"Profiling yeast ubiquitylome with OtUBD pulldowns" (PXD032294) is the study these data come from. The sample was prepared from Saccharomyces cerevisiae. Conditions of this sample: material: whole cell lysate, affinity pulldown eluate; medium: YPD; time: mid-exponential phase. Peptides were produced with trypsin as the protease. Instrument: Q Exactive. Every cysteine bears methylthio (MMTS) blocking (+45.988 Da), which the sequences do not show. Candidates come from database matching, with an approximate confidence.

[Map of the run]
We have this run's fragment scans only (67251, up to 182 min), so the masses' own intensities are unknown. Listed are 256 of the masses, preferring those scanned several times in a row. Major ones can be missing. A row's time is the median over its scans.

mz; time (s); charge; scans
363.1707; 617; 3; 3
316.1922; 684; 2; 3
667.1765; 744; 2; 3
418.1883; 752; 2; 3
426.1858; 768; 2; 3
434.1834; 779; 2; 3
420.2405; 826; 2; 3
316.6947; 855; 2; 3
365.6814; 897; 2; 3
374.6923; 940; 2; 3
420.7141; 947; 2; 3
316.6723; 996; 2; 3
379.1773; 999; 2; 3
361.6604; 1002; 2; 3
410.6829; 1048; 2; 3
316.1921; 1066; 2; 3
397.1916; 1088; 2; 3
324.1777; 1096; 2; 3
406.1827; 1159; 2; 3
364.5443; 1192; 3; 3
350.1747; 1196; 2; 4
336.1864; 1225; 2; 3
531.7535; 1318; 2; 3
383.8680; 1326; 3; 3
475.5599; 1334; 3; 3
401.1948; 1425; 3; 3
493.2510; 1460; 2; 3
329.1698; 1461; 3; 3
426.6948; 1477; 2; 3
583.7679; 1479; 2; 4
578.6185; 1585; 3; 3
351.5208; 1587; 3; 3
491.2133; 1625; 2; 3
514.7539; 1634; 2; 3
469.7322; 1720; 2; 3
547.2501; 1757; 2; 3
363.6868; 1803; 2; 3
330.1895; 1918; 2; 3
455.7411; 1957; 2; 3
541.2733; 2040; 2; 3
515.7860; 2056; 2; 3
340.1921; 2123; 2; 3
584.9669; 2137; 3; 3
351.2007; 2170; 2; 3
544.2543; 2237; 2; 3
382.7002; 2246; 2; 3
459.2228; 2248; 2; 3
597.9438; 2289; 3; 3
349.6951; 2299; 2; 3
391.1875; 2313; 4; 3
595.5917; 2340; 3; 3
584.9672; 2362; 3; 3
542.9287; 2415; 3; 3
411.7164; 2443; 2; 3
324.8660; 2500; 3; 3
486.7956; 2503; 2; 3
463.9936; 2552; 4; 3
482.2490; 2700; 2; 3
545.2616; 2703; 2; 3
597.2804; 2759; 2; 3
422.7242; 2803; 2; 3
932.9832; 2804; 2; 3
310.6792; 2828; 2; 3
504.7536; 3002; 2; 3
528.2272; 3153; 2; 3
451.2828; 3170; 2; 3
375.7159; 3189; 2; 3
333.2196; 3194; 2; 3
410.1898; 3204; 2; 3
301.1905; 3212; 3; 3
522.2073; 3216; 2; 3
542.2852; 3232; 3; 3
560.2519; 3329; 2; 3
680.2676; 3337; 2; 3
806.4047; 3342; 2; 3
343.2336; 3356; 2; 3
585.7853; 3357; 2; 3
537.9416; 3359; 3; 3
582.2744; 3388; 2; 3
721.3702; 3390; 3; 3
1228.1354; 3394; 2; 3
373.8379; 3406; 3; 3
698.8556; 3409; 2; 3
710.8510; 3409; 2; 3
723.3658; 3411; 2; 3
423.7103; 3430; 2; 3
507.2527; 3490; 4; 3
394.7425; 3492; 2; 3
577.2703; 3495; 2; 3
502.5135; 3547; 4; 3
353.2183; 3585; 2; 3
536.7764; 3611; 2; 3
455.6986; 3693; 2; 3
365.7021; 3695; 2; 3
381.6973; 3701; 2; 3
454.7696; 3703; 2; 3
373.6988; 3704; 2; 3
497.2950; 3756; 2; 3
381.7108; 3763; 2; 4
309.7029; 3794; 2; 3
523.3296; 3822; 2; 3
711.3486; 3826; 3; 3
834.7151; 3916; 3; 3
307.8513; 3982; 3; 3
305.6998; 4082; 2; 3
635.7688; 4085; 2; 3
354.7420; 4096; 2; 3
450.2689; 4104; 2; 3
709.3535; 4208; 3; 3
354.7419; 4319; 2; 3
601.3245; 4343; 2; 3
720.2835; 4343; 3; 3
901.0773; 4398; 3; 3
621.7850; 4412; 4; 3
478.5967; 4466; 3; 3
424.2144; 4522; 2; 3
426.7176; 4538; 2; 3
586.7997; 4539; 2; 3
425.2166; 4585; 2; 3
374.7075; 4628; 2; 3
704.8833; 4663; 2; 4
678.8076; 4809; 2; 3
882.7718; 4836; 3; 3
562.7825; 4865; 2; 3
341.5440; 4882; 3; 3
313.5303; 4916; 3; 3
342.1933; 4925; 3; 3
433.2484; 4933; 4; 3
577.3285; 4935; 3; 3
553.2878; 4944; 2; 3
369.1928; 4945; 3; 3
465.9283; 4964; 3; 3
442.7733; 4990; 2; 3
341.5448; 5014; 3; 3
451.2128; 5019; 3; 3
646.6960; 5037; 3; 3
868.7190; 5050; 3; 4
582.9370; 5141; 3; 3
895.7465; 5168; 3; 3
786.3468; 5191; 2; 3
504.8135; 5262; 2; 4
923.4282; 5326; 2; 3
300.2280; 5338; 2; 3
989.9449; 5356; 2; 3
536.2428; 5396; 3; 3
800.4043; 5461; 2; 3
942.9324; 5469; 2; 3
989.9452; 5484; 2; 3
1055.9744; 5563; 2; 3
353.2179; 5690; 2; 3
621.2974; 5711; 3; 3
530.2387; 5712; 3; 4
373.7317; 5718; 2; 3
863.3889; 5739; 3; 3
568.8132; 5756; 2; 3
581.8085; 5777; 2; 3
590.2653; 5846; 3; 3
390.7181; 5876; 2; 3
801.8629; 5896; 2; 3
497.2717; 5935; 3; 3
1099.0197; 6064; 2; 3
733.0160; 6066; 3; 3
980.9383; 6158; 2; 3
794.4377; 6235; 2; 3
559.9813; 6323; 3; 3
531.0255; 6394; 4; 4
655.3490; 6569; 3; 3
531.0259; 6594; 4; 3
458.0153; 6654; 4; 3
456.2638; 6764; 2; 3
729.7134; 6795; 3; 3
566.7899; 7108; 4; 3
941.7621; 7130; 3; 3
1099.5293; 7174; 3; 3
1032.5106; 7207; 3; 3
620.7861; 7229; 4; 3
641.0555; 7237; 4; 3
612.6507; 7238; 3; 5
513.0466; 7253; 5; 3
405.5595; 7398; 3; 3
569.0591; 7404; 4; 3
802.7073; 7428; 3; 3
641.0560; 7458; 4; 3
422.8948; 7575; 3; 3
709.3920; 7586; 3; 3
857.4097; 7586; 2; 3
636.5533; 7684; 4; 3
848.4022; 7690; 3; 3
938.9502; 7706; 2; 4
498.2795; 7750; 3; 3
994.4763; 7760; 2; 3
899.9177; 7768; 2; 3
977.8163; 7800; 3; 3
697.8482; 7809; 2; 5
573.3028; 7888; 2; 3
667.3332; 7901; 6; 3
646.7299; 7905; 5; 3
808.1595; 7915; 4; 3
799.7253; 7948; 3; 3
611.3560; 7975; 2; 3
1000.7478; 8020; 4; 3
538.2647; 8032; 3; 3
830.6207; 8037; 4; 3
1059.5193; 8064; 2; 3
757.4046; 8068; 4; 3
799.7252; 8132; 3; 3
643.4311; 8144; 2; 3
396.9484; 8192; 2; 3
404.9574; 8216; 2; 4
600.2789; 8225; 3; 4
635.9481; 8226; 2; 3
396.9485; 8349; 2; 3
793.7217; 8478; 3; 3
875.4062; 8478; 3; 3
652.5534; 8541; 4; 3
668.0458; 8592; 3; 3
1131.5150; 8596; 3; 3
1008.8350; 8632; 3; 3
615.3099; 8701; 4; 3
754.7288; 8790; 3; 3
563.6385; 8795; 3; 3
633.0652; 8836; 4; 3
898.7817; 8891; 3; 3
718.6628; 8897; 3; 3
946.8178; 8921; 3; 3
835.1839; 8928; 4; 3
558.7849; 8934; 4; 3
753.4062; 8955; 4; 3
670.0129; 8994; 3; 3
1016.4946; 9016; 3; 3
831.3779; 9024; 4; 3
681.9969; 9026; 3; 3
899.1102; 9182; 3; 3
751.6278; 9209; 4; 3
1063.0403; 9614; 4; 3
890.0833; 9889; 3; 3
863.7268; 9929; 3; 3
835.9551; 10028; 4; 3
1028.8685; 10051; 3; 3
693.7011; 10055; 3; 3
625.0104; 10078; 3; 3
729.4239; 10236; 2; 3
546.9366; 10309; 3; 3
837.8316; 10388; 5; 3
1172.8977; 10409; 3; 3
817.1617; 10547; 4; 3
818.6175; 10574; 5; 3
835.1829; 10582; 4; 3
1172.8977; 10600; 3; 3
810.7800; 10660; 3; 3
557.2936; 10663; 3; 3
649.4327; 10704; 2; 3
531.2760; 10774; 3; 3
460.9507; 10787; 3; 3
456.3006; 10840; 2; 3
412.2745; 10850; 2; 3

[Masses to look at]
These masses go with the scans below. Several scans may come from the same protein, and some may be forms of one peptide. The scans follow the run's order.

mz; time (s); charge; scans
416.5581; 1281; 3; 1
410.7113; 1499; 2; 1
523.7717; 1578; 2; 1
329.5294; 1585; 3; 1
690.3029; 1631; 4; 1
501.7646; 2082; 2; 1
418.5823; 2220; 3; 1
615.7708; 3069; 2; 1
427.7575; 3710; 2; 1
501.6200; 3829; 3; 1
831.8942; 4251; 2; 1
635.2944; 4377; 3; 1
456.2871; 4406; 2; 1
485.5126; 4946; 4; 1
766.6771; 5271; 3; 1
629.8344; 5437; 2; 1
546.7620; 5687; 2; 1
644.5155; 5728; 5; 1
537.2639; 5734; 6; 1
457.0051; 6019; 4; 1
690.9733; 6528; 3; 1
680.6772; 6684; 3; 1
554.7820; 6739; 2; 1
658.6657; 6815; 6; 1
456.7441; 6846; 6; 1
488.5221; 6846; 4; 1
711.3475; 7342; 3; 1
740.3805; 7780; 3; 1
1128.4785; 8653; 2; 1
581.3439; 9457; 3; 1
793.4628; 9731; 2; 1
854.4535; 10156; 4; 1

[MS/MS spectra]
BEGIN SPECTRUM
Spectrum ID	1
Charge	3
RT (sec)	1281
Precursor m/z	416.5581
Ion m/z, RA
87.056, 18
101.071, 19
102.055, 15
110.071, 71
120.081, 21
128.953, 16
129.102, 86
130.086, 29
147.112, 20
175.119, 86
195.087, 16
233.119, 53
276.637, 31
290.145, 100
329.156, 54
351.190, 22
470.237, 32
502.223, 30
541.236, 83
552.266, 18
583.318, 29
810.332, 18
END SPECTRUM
Candidates, best first:
1. RGHNSIIGHEK (prob. 0.99)
Peak identities:
y1 147.112
y4 470.237
y5 583.318
b3 351.190
b4^2 233.119
b5 552.266
b5^2 276.637
y1-H2O 129.102
y1-NH3 130.086
immonium N 87.056
immonium E 102.055
immonium H 110.071

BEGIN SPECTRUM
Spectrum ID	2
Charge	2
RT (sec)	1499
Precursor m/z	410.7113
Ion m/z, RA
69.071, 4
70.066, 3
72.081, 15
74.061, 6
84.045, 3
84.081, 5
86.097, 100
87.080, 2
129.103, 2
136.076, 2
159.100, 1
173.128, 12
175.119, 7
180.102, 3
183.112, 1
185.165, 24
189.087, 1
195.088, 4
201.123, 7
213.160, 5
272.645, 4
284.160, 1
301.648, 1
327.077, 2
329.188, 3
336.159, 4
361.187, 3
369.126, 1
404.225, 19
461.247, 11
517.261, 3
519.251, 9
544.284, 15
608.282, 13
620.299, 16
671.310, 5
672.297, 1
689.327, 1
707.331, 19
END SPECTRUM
Candidates, best first:
1. ISTDGATR (prob. 0.99)
Peak identities:
y1 175.119
y4 404.225
y5 519.251
y6 620.299
y7 707.331
b2 201.123
y6-H2O^2 301.648
y7-H2O 689.327
b2-H2O 183.112
b3-H2O 284.160
a2 173.128
ST internal 189.087
immonium T 74.061
immonium L/I 86.097

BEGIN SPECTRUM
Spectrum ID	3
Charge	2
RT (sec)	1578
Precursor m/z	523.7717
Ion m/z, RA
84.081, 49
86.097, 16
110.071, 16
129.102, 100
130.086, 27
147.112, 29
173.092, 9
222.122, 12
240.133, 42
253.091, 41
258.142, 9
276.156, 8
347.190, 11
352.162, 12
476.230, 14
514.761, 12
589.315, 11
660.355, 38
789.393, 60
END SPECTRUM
Candidates, best first:
1. EKEALEAEK (prob. 0.99)
Peak identities:
y1 147.112
y2 276.156
y3 347.190
y4 476.230
y5 589.315
y6 660.355
y7 789.393
b2 258.142
y1-H2O 129.102
y1-NH3 130.086
b2-H2O 240.133
prec-H2O^2 514.761
immonium K-NH3 84.081
immonium L/I 86.097

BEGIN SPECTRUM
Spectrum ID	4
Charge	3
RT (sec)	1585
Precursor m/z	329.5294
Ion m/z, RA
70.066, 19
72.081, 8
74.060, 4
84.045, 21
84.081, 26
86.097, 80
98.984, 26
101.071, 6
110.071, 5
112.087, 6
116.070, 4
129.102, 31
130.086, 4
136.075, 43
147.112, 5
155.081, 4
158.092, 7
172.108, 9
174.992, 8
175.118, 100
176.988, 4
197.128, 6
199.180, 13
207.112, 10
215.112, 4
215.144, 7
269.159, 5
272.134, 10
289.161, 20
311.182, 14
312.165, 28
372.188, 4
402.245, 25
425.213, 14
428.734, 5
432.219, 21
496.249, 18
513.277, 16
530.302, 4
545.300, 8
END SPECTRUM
Candidates, best first:
1. IKGSAQINR (prob. 0.99)
Peak identities:
y1 175.118
y2 289.161
y3 402.245
y4 530.302
y1-NH3 158.092
y2-NH3 272.134
y4-NH3 513.277
y8-NH3^2 428.734
immonium Q-NH3 84.045
immonium K-NH3 84.081
immonium L/I 86.097
immonium Q 101.071
immonium R-NH3 112.087

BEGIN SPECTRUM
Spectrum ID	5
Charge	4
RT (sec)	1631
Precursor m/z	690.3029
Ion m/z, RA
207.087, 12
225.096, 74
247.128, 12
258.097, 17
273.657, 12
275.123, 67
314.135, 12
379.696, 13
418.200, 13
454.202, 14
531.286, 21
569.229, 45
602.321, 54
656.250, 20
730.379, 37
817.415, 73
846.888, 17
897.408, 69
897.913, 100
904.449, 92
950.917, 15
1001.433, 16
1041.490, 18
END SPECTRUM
Candidates, best first:
1. HSTQDSTTDNGSKENDHSSQAINER (prob. 0.99)
Peak identities:
y3 418.200
y4 531.286
y5 602.321
y6 730.379
y7 817.415
y8 904.449
y9 1041.490
y17^2 950.917
y18^2 1001.433
b2 225.096
b4 454.202
b5 569.229
b2-H2O 207.087

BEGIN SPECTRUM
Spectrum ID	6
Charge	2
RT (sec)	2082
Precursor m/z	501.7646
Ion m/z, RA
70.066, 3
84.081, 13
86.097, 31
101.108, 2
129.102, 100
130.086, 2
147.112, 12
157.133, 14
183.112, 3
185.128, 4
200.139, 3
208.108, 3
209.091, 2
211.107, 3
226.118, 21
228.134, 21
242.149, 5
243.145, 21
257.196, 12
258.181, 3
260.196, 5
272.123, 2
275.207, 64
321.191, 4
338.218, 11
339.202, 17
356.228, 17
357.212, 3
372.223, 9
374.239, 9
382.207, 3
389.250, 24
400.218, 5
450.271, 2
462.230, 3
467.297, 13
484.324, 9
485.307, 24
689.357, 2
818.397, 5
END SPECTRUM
Candidates, best first:
1. AIENINNSK (prob. 0.90)
Peak identities:
y1 147.112
y4 462.230
y6 689.357
y7 818.397
b2 185.128
y1-H2O 129.102
y1-NH3 130.086
a2 157.133
immonium K-NH3 84.081
immonium L/I 86.097
immonium K 101.108

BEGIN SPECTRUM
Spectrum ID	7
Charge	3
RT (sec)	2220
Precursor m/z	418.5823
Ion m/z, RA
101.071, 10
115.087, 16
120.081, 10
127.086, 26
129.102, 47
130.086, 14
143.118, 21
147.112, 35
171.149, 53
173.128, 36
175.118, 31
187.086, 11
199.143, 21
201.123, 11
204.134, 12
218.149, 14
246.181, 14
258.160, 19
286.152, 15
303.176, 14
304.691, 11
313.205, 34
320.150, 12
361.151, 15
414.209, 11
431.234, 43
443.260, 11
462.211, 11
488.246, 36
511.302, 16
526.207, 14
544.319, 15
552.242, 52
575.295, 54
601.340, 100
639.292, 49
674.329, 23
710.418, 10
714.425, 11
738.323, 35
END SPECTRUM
Candidates, best first:
1. KKGEPLGLQQR (prob. 0.99)
Peak identities:
y1 175.118
y2 303.176
y3 431.234
y4 544.319
y5 601.340
y6 714.425
b2^2 129.102
b4 443.260
b7 710.418
y2-NH3 286.152
y3-NH3 414.209
immonium Q 101.071

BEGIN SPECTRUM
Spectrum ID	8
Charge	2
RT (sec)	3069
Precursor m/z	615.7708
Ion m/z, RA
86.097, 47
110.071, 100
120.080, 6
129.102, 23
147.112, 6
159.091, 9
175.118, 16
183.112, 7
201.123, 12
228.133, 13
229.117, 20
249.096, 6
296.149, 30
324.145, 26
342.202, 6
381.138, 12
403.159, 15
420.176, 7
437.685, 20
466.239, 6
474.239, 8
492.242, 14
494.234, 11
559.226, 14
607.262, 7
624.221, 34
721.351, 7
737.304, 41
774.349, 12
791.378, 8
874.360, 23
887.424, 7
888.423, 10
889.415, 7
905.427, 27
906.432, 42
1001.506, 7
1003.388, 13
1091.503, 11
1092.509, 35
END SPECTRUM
Candidates, best first:
1. INEHLNEGCR (prob. 0.99)
Peak identities:
y1 175.118
y3 381.138
y5 624.221
y6 737.304
y7 874.360
y7^2 437.685
y9^2 559.226
b2 228.133
b4 494.234
b8-H2O 889.415
a4 466.239
prec-NH3^2 607.262
immonium L/I 86.097
immonium H 110.071
Probably mixed in: VEIIANDQGNR, 2+, precursor 614.82. Ions: b2 229.117, b3 342.202, y4 474.239, y7 774.349, y8 887.424

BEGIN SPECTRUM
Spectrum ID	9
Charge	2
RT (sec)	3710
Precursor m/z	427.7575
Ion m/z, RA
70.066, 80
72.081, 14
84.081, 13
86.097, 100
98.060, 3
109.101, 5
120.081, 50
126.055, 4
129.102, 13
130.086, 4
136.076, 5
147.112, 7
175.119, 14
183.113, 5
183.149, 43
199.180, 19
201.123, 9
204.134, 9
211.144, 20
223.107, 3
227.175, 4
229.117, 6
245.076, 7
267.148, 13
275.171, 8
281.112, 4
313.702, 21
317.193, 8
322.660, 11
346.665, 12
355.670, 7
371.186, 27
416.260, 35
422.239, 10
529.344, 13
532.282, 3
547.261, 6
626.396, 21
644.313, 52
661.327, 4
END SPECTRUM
Candidates, best first:
1. IDPIVAAR (prob. 0.99)
Peak identities:
y1 175.119
y3 317.193
y4 416.260
y5 529.344
y6 626.396
y6^2 313.702
b2 229.117
a2 201.123
PI-CO internal 183.149
PI internal 211.144
immonium P 70.066
immonium V 72.081
immonium L/I 86.097

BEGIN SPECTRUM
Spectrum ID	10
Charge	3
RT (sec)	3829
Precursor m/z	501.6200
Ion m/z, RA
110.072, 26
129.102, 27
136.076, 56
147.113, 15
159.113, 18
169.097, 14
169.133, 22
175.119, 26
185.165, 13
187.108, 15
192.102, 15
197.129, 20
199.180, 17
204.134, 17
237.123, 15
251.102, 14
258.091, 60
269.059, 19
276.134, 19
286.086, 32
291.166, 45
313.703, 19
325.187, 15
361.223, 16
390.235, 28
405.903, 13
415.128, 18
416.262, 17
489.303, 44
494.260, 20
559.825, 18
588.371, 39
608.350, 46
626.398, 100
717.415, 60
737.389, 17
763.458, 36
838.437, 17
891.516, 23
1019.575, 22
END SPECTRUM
Candidates, best first:
1. VSTPVQQHPLLQR (prob. 0.99)
Peak identities:
y1 175.119
y3 416.262
y5 626.398
y5^2 313.703
y6 763.458
y7 891.516
y8 1019.575
y9^2 559.825
y10^2 608.350
y10^3 405.903
b2 187.108
b2-H2O 169.097
a2 159.113
PVQ internal 325.187
immonium H 110.072

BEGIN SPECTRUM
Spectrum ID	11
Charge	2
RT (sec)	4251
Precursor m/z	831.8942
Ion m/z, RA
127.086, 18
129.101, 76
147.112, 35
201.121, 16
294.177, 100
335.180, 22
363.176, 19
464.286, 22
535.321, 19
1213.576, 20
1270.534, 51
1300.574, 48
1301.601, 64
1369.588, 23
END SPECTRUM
Candidates, best first:
1. GPAHSETMSTEAAVFK (prob. 0.90)
Peak identities:
y1 147.112
y2 294.177
y4 464.286
y5 535.321
y11 1213.576
b4 363.176
b13 1270.534
b14 1369.588
y1-H2O 129.101
a2 127.086
a4 335.180

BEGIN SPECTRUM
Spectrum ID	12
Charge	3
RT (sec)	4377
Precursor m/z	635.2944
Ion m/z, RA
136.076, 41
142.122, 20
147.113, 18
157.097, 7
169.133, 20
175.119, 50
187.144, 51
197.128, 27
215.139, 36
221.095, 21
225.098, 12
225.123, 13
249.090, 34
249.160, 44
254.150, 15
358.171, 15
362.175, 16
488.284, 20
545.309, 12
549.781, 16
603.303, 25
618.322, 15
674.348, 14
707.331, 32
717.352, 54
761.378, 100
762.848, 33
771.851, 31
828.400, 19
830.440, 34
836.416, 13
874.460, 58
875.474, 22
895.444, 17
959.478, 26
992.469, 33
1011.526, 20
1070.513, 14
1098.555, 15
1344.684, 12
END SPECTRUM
Candidates, best first:
1. M[Oxidation]TIEGEESHLSEEQLR (prob. 0.99)
Peak identities:
y1 175.119
y4 545.309
y5 674.348
y6 761.378
y7 874.460
y8 1011.526
y9 1098.555
y9^2 549.781
y12^2 707.331
y13^2 771.851
y14^2 828.400
b2 249.090
b3 362.175
y13-H2O^2 762.848
a2 221.095
TI-CO internal 187.144
TI-H2O internal 197.128
TI internal 215.139
SH internal 225.098

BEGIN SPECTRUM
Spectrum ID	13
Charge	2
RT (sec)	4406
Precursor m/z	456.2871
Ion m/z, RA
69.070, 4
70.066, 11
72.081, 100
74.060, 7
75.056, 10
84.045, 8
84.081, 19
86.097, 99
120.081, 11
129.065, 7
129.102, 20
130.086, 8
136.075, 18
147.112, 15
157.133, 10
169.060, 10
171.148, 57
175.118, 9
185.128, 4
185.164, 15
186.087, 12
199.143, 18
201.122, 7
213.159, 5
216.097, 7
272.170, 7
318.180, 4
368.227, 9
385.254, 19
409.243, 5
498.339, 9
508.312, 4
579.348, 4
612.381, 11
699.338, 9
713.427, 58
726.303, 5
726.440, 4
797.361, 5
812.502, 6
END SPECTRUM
Candidates, best first:
1. VVTNLPIR (prob. 0.99)
Peak identities:
y1 175.118
y3 385.254
y4 498.339
y5 612.381
y6 713.427
y7 812.502
b2 199.143
y3-NH3 368.227
a2 171.148
VT internal 201.122
TN internal 216.097
immonium P 70.066
immonium V 72.081
immonium T 74.060
immonium L/I 86.097

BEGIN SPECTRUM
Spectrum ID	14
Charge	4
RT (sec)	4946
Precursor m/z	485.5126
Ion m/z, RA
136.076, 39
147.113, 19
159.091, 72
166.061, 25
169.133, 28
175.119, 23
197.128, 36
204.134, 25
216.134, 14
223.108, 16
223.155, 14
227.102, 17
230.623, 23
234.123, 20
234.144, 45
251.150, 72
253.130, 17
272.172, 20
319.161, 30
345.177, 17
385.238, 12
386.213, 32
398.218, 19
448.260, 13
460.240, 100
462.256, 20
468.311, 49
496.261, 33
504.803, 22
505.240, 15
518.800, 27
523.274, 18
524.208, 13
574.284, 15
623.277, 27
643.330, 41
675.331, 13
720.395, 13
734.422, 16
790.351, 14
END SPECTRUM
Candidates, best first:
1. IHFNSKPVIIDTNPESK (prob. 0.99)
Peak identities:
y1 147.113
y2 234.144
y4 460.240
y4^2 230.623
y5 574.284
y6 675.331
y7 790.351
b2 251.150
b3 398.218
b8^2 462.256
b9^2 518.800
y2-H2O 216.134
y3-H2O 345.177
a2 223.155

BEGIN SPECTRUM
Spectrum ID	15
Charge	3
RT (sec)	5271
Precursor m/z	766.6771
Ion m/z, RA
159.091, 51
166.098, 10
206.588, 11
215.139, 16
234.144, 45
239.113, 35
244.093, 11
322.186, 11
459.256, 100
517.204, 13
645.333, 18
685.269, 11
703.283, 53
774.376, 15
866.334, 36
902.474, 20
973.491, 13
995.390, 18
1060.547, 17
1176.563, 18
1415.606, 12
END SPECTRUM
Candidates, best first:
1. HTDYWYEQDSAKEWPQSK (prob. 0.99)
Peak identities:
y2 234.144
y4 459.256
y5 645.333
y6 774.376
y7 902.474
y9 1060.547
b2 239.113
b4 517.204
b5 703.283
b6 866.334
b7 995.390
b5-H2O 685.269
QD internal 244.093
immonium W 159.091

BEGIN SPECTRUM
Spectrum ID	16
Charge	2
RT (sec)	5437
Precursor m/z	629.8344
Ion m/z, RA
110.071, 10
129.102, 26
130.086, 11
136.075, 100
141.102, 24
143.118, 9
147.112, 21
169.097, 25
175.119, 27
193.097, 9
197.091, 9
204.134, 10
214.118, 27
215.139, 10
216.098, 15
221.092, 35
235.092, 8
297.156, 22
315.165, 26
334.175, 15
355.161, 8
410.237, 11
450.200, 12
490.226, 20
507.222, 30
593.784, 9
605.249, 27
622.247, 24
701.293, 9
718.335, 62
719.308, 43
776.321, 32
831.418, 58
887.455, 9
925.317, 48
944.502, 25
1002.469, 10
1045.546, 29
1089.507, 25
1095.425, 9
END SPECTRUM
Candidates, best first:
1. VNTLILDEADR (prob. 0.99)
Peak identities:
y1 175.119
y4 490.226
y5 605.249
y6 718.335
y7 831.418
y8 944.502
y9 1045.546
b2 214.118
b3 315.165
b2-NH3 197.091
b3-H2O 297.156
b4-H2O 410.237

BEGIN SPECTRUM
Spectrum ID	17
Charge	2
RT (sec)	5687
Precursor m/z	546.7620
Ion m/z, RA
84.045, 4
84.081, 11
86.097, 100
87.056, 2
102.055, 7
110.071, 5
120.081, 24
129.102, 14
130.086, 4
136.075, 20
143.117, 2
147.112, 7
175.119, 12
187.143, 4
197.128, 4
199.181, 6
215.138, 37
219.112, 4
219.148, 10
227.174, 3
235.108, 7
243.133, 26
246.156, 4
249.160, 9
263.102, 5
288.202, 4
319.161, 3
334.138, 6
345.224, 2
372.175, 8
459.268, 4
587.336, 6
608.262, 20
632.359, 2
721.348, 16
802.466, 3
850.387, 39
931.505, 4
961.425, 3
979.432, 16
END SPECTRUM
Candidates, best first:
1. IEEICNAVR (prob. 0.99)
Peak identities:
y1 175.119
y3 345.224
y4 459.268
y5 608.262
y6 721.348
y7 850.387
y8 979.432
b2 243.133
b3 372.175
y8-H2O 961.425
a2 215.138
immonium E-H2O 84.045
immonium L/I 86.097
immonium N 87.056
immonium E 102.055

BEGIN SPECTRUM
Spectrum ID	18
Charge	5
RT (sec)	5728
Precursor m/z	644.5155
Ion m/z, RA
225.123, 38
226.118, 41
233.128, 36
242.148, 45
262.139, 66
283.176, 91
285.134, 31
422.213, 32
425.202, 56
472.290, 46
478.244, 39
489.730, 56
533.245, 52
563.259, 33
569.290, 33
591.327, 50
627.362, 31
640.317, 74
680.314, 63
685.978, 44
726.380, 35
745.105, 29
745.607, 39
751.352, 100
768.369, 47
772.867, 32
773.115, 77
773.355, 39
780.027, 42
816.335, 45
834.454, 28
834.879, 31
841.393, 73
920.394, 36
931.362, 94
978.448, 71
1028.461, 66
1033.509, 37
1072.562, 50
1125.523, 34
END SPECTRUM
Candidates, best first:
1. IQGNLHFAPGKPYQNAYGHFHDTSLYDK (prob. 0.90)
Peak identities:
y2 262.139
y3 425.202
y7 841.393
y8 978.448
y8^2 489.730
y9 1125.523
y9^2 563.259
y17^2 1028.461
y17^3 685.978
y20^3 780.027
b2 242.148
b2-NH3 225.123
APG internal 226.118
PGK internal 283.176
GNLH internal 422.213

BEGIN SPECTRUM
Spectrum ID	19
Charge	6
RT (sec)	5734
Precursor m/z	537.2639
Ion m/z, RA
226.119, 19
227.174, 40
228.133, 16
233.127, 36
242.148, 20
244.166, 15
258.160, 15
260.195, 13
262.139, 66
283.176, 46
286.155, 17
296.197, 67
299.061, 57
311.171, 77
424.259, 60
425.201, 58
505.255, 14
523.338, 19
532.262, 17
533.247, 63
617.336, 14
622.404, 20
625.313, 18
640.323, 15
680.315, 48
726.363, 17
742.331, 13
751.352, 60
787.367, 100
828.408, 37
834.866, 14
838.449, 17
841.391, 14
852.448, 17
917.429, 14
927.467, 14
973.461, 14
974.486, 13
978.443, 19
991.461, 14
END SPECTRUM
Same neutral mass as scan 18, in a different charge state and at about the same time. Recurring here: scan 18's b2, y2, y3, y7 and y8.
Candidates, best first:
1. IQGNLHFAPGKPYQNAYGHFHDTSLYDK (prob. 0.90)
Peak identities:
y2 262.139
y3 425.201
y5 625.313
y6 726.363
y7 841.391
y8 978.443
b2 242.148

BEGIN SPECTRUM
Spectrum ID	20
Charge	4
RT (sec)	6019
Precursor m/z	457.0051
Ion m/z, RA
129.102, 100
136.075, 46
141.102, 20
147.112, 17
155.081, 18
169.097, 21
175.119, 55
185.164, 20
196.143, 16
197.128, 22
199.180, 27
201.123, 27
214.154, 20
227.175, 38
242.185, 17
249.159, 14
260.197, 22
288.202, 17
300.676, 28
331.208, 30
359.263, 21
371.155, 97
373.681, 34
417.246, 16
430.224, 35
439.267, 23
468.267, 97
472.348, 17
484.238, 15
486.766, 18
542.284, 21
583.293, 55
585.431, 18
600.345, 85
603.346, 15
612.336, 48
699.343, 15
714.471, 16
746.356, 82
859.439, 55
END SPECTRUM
Candidates, best first:
1. LKPASDIQILYDHGVR (prob. 0.99)
Peak identities:
y1 175.119
y3 331.208
y4 468.267
y5 583.293
y6 746.356
y6^2 373.681
y7 859.439
y7^2 430.224
y8^2 486.766
b2 242.185
b5^2 249.159
b6 612.336
y9-NH3^2 542.284
b4-NH3^2 197.128
PA-CO internal 141.102
PA internal 169.097
IL-CO internal 199.180
IL internal 227.175
PASD internal 371.155
PASDI internal 484.238
immonium Y 136.075

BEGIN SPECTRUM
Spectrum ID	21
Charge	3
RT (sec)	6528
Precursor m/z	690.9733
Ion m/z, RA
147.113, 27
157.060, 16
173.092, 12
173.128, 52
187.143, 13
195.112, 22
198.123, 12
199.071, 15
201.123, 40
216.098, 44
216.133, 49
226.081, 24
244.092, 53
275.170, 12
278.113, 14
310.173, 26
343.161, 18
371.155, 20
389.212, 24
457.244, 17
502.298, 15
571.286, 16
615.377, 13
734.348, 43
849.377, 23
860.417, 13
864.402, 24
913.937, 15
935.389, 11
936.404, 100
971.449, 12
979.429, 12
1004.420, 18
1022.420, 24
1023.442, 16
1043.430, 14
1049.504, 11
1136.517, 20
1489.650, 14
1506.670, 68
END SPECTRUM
Candidates, best first:
1. ISCSKPTGDSLSDYNFYK (prob. 0.99)
Peak identities:
y1 147.113
y2 310.173
y3 457.244
y4 571.286
y5 734.348
y6 849.377
y7 936.404
y8 1049.504
y9 1136.517
y13 1506.670
y17^2 979.429
b2 201.123
b9 935.389
b10 1022.420
y13-NH3 1489.650
b10-H2O 1004.420
a2 173.128
SK-H2O internal 198.123
SK internal 216.133
YN internal 278.113
PTGD internal 371.155

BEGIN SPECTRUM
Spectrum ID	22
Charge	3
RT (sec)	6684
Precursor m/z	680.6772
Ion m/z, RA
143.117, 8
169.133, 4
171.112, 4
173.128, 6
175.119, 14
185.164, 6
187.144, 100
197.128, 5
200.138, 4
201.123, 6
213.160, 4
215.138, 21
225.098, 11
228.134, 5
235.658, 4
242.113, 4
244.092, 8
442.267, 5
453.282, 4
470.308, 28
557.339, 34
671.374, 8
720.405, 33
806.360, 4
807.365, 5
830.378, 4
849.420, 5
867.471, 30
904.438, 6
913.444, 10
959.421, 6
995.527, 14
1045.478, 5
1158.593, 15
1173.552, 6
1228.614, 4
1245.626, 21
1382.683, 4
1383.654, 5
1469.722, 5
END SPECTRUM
Candidates, best first:
1. TLENISHSYQFYSPVVR (prob. 0.99)
Peak identities:
y1 175.119
y4 470.308
y4^2 235.658
y5 557.339
y6 720.405
y7 867.471
y8 995.527
y9 1158.593
y10 1245.626
y11 1382.683
y12 1469.722
y15^2 913.444
b2 215.138
b10 1173.552
y4-NH3 453.282
y15-H2O^2 904.438
b2-H2O 197.128
a2 187.144
IS-CO internal 173.128
NI-CO internal 200.138
IS internal 201.123
SH internal 225.098
NI internal 228.134
EN internal 244.092

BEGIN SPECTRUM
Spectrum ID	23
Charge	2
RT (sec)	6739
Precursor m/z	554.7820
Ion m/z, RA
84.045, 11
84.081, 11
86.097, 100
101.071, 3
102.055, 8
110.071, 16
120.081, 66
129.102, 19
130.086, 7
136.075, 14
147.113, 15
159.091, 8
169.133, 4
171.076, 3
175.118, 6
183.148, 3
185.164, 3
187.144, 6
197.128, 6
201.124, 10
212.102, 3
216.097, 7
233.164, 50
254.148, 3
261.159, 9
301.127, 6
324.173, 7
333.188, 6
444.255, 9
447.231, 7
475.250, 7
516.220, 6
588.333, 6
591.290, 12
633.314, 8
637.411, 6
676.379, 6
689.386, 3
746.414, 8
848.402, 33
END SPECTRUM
Candidates, best first:
1. FISQWNWK (prob. 0.98)
Peak identities:
y1 147.113
y2 333.188
y3 447.231
y4 633.314
y6 848.402
b2 261.159
y1-H2O 129.102
y1-NH3 130.086
a2 233.164
IS internal 201.124
SQ internal 216.097
WN internal 301.127
SQWN internal 516.220
immonium Q-NH3 84.045
immonium K-NH3 84.081
immonium L/I 86.097
immonium Q 101.071
immonium F 120.081
immonium W 159.091

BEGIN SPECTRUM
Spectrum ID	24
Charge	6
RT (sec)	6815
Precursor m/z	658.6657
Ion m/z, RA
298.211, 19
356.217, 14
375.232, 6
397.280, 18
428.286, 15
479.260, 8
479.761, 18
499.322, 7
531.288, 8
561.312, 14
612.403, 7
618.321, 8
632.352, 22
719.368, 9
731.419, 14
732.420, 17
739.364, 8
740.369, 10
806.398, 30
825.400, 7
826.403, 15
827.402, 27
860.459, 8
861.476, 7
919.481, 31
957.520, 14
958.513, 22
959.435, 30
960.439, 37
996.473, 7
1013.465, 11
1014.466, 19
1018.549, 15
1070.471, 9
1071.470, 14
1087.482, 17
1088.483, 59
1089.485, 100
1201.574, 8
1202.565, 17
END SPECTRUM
Candidates, best first: unidentified
Seems to contain ions of: EKDHVEGFAPEVAWVTR, 3+, precursor 657.33. Ions: y3 375.232, y4 561.312, y5 632.352, y6 731.419, y7 860.459, y8 957.520, b9 1013.465

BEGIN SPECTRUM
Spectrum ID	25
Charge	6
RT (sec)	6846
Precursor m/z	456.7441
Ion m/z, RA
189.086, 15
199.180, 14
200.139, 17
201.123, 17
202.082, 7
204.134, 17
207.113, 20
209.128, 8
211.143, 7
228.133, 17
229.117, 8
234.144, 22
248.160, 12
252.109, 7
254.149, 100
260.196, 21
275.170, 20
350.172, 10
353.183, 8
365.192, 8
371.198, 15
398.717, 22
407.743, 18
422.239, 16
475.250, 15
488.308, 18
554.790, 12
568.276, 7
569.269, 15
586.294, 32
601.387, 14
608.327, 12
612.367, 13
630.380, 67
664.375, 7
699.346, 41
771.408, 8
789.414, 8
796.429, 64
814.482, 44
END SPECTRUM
Candidates, best first:
1. TSNLNFNHIINHLSFGKPIQSHSK at M+2 (prob. 0.85)
2. another sequence or form (prob. 0.15)
Peak identities:
y2 234.144
y5 586.294
y7 796.429
y7^2 398.717
y11^2 608.327
b2 189.086
y5-NH3 569.269
NHI internal 365.192

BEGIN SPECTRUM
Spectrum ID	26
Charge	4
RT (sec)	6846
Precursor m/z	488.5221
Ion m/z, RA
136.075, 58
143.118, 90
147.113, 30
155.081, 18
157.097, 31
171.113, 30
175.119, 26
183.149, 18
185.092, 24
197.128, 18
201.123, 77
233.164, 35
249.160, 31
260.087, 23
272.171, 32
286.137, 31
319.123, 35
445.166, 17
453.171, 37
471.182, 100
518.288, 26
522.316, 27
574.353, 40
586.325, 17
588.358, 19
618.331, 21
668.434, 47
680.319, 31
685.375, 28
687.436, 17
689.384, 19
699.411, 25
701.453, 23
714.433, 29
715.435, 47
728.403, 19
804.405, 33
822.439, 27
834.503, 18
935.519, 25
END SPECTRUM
Candidates, best first:
1. GLDIPGVQHVIHYHLPR (prob. 0.99)
Peak identities:
y1 175.119
y2 272.171
y4 522.316
y5 685.375
y6 822.439
y7 935.519
y9^2 586.325
y12^2 728.403
y13^3 518.288
b2 171.113
b3 286.137
a2 143.118
immonium Y 136.075

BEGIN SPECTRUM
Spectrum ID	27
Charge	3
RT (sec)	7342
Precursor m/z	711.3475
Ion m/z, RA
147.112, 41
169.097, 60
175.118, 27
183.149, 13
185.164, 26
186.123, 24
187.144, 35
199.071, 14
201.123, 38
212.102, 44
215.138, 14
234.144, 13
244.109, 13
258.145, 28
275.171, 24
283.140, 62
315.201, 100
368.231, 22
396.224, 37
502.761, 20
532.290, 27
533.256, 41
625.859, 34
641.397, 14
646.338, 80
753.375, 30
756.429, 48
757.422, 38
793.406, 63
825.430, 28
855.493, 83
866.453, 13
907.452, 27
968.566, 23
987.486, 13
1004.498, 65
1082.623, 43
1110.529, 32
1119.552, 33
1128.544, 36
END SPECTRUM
Candidates, best first:
1. ESSPLKELEDPNFIEEQK (prob. 0.90)
Peak identities:
y1 147.112
y2 275.171
y4 533.256
y5 646.338
y6 793.406
y7 907.452
y8 1004.498
y8^2 502.761
y9 1119.552
y14^2 866.453
b10 1128.544
y2-NH3 258.145
y8-NH3 987.486
b2-H2O 199.071
b7-H2O 753.375
b10-H2O 1110.529

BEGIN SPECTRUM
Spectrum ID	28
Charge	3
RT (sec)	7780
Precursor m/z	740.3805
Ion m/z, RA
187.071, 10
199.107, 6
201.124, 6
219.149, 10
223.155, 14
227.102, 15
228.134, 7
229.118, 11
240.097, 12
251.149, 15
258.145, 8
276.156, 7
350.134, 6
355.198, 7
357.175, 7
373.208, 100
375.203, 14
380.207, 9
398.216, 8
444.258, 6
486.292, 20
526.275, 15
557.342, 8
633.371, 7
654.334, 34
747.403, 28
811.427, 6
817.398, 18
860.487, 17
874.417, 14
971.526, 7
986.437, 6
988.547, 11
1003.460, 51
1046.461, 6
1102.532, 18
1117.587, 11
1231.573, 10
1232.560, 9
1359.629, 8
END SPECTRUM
Candidates, best first:
1. HIFQQYGEVEQINFLPEK (prob. 0.90)
Peak identities:
y2 276.156
y3 373.208
y4 486.292
y6 747.403
y7 860.487
y8 988.547
y9 1117.587
b2 251.149
b3 398.216
b4 526.275
b5 654.334
b6 817.398
b7 874.417
b8 1003.460
b9 1102.532
b10 1231.573
b11 1359.629
y2-H2O 258.145
y3-H2O 355.198
y8-NH3 971.526
b3-H2O 380.207
b8-NH3 986.437
a2 223.155
GE internal 187.071
PE-CO internal 199.107
EV-CO internal 201.124
PE internal 227.102
IN internal 228.134
EV internal 229.118
YGE internal 350.134
VEQ internal 357.175
INF internal 375.203

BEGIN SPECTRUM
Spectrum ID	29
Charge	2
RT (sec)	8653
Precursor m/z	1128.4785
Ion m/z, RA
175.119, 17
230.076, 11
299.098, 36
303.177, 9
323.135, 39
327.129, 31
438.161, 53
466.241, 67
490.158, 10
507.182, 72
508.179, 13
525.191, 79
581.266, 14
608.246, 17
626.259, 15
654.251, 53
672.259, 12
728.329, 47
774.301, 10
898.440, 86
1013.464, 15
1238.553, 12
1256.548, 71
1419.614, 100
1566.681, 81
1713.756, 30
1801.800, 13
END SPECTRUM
Candidates, best first:
1. EPNDSFFYENDGIFDYQR (prob. 0.99)
Peak identities:
y1 175.119
y2 303.177
y3 466.241
y4 581.266
y5 728.329
y7 898.440
y8 1013.464
y10 1256.548
y11 1419.614
y12 1566.681
y13 1713.756
y10-H2O 1238.553
b3-H2O 323.135
b4-H2O 438.161
b5-H2O 525.191
b6-H2O 672.259
ND internal 230.076
PND internal 327.129

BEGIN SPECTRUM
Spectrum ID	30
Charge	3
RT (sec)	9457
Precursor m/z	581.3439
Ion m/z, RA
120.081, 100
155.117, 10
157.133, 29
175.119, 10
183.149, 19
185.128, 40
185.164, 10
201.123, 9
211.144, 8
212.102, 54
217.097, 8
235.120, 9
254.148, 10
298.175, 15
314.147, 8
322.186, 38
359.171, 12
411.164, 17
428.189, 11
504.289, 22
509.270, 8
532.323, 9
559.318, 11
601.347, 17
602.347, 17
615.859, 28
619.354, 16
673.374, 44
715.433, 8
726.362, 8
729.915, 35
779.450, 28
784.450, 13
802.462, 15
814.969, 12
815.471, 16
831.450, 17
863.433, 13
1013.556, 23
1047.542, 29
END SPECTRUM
Candidates, best first:
1. LAVIDISSVLAESIRR (prob. 0.90)
Peak identities:
y1 175.119
y10^2 559.318
y11^2 615.859
y12^2 673.374
y13^2 729.915
y14^2 779.450
y15^2 814.969
b2 185.128
b15^2 784.450
a2 157.133
y15^2 M+1 815.471

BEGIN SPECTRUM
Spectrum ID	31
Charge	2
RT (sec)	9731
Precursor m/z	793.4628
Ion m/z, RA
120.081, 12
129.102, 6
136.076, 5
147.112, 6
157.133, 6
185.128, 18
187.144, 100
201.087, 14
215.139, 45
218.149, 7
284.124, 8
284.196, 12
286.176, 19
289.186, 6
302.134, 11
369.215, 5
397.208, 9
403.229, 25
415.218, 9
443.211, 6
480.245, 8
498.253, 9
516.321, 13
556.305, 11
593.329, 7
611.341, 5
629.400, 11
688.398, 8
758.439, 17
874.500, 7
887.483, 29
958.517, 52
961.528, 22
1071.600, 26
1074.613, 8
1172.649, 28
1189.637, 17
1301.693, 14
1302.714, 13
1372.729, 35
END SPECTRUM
Candidates, best first:
1. LAVIDISSVLAESIR (prob. 0.99)
Peak identities:
y6 688.398
y8 874.500
y9 961.528
y10 1074.613
y11 1189.637
y12 1302.714
b2 185.128
b3 284.196
a2 157.133

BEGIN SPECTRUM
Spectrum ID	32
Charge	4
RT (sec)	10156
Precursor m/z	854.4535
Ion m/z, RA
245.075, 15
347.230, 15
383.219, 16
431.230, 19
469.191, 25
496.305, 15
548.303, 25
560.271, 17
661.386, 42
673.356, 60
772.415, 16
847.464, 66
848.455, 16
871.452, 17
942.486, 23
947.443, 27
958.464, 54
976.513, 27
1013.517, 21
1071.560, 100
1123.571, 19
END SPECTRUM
Candidates, best first:
1. VM[Oxidation]IAEIPTLAIDSVEVETNTTVLADEFIAHR at M+1 (prob. 0.80)
2. VM[Oxidation]IAEIPTLAIDSVEVETN[Deamidated]TTVLADEFIAHR (prob. 0.05)
A deamidated peptide is hard to tell from a heavier isotope of the unmodified one.
Peak identities, taking the likeliest candidate:
y3 383.219
y4 496.305
y6 772.415
y8 958.464
y9 1071.560
y20^2 1123.571
b4 431.230
b5 560.271
b6 673.356
b8 871.452
y18-H2O^2 1013.517
DE internal 245.075

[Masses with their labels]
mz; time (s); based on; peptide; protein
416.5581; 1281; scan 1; RGHNSIIGHEK; MAK5
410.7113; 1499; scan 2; ISTDGATR; MRN1
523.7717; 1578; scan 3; EKEALEAEK; SMY2
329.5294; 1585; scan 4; IKGSAQINR; ERV46
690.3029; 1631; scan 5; HSTQDSTTDNGSKENDHSSQAINER; UTP22
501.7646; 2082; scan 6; AIENINNSK; PRS3
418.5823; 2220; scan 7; KKGEPLGLQQR; SMY2
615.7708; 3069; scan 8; INEHLNEGCR; ERV46
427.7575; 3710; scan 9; IDPIVAAR; MRN1
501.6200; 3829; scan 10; VSTPVQQHPLLQR; SMY2
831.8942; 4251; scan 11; GPAHSETMSTEAAVFK; UTP22
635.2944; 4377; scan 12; M[Oxidation]TIEGEESHLSEEQLR; MRN1
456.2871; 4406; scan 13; VVTNLPIR; MRN1
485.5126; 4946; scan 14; IHFNSKPVIIDTNPESK; MAK5
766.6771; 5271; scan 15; HTDYWYEQDSAKEWPQSK; RPB3
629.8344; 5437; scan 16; VNTLILDEADR; MAK5
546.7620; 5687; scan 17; IEEICNAVR; MRN1
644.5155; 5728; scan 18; IQGNLHFAPGKPYQNAYGHFHDTSLYDK; ERV46
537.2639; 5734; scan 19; IQGNLHFAPGKPYQNAYGHFHDTSLYDK; ERV46
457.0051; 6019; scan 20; LKPASDIQILYDHGVR; YBL036C
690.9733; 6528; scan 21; ISCSKPTGDSLSDYNFYK; UTP22
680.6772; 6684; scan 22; TLENISHSYQFYSPVVR; UTP22
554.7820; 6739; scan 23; FISQWNWK; UTP22
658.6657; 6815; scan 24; no label; -
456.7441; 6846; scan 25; TSNLNFNHIINHLSFGKPIQSHSK at M+2; ERV46
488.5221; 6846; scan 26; GLDIPGVQHVIHYHLPR; MAK5
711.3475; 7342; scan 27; ESSPLKELEDPNFIEEQK; SMY2
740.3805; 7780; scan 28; HIFQQYGEVEQINFLPEK; MRN1
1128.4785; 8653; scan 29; EPNDSFFYENDGIFDYQR; MRN1
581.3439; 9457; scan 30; LAVIDISSVLAESIRR; PRS3
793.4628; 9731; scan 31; LAVIDISSVLAESIR; PRS3
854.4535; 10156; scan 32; VM[Oxidation]IAEIPTLAIDSVEVETNTTVLADEFIAHR at M+1 (uncertain); RPB3

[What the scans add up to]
- Scans 1, 14, 16 and 26: 4 peptides of ATP-dependent RNA helicase MAK5 (MAK5, P38112). These scans cover residues 327-337, 418-434, 542-558 and 748-758 of its 773 residues.
- Scans 2, 9, 12, 13, 17, 28 and 29: 7 peptides of RNA-binding protein MRN1 (MRN1, Q08925). These scans cover residues 83-100, 277-292, 299-314, 348-355, 444-452 and 549-566 of its 612 residues.
- Scans 3, 7, 10 and 27: 4 peptides of Protein SMY2 (SMY2, P32909). These scans cover residues 127-139, 420-428, 489-499 and 543-560 of its 740 residues.
- Scans 4, 8, 18, 19 and 25: 4 peptides of ER-derived vesicles protein ERV46 (ERV46, P39727). These scans cover residues 198-268 of its 415 residues.
- Scans 5, 11, 21, 22 and 23: 5 peptides of U3 small nucleolar RNA-associated protein 22 (UTP22, P53254). These scans cover residues 24-48, 270-287, 631-646, 898-914 and 964-971 of its 1237 residues.
- Scans 6, 30 and 31: 3 peptides of Ribose-phosphate pyrophosphokinase 3 (PRS3, P38689). These scans cover residues 259-267 and 289-304 of its 320 residues.
- Scans 15 and 32: 2 peptides of DNA-directed RNA polymerase II subunit RPB3 (RPB3, P16370). These scans cover residues 36-66 and 188-205 of its 318 residues.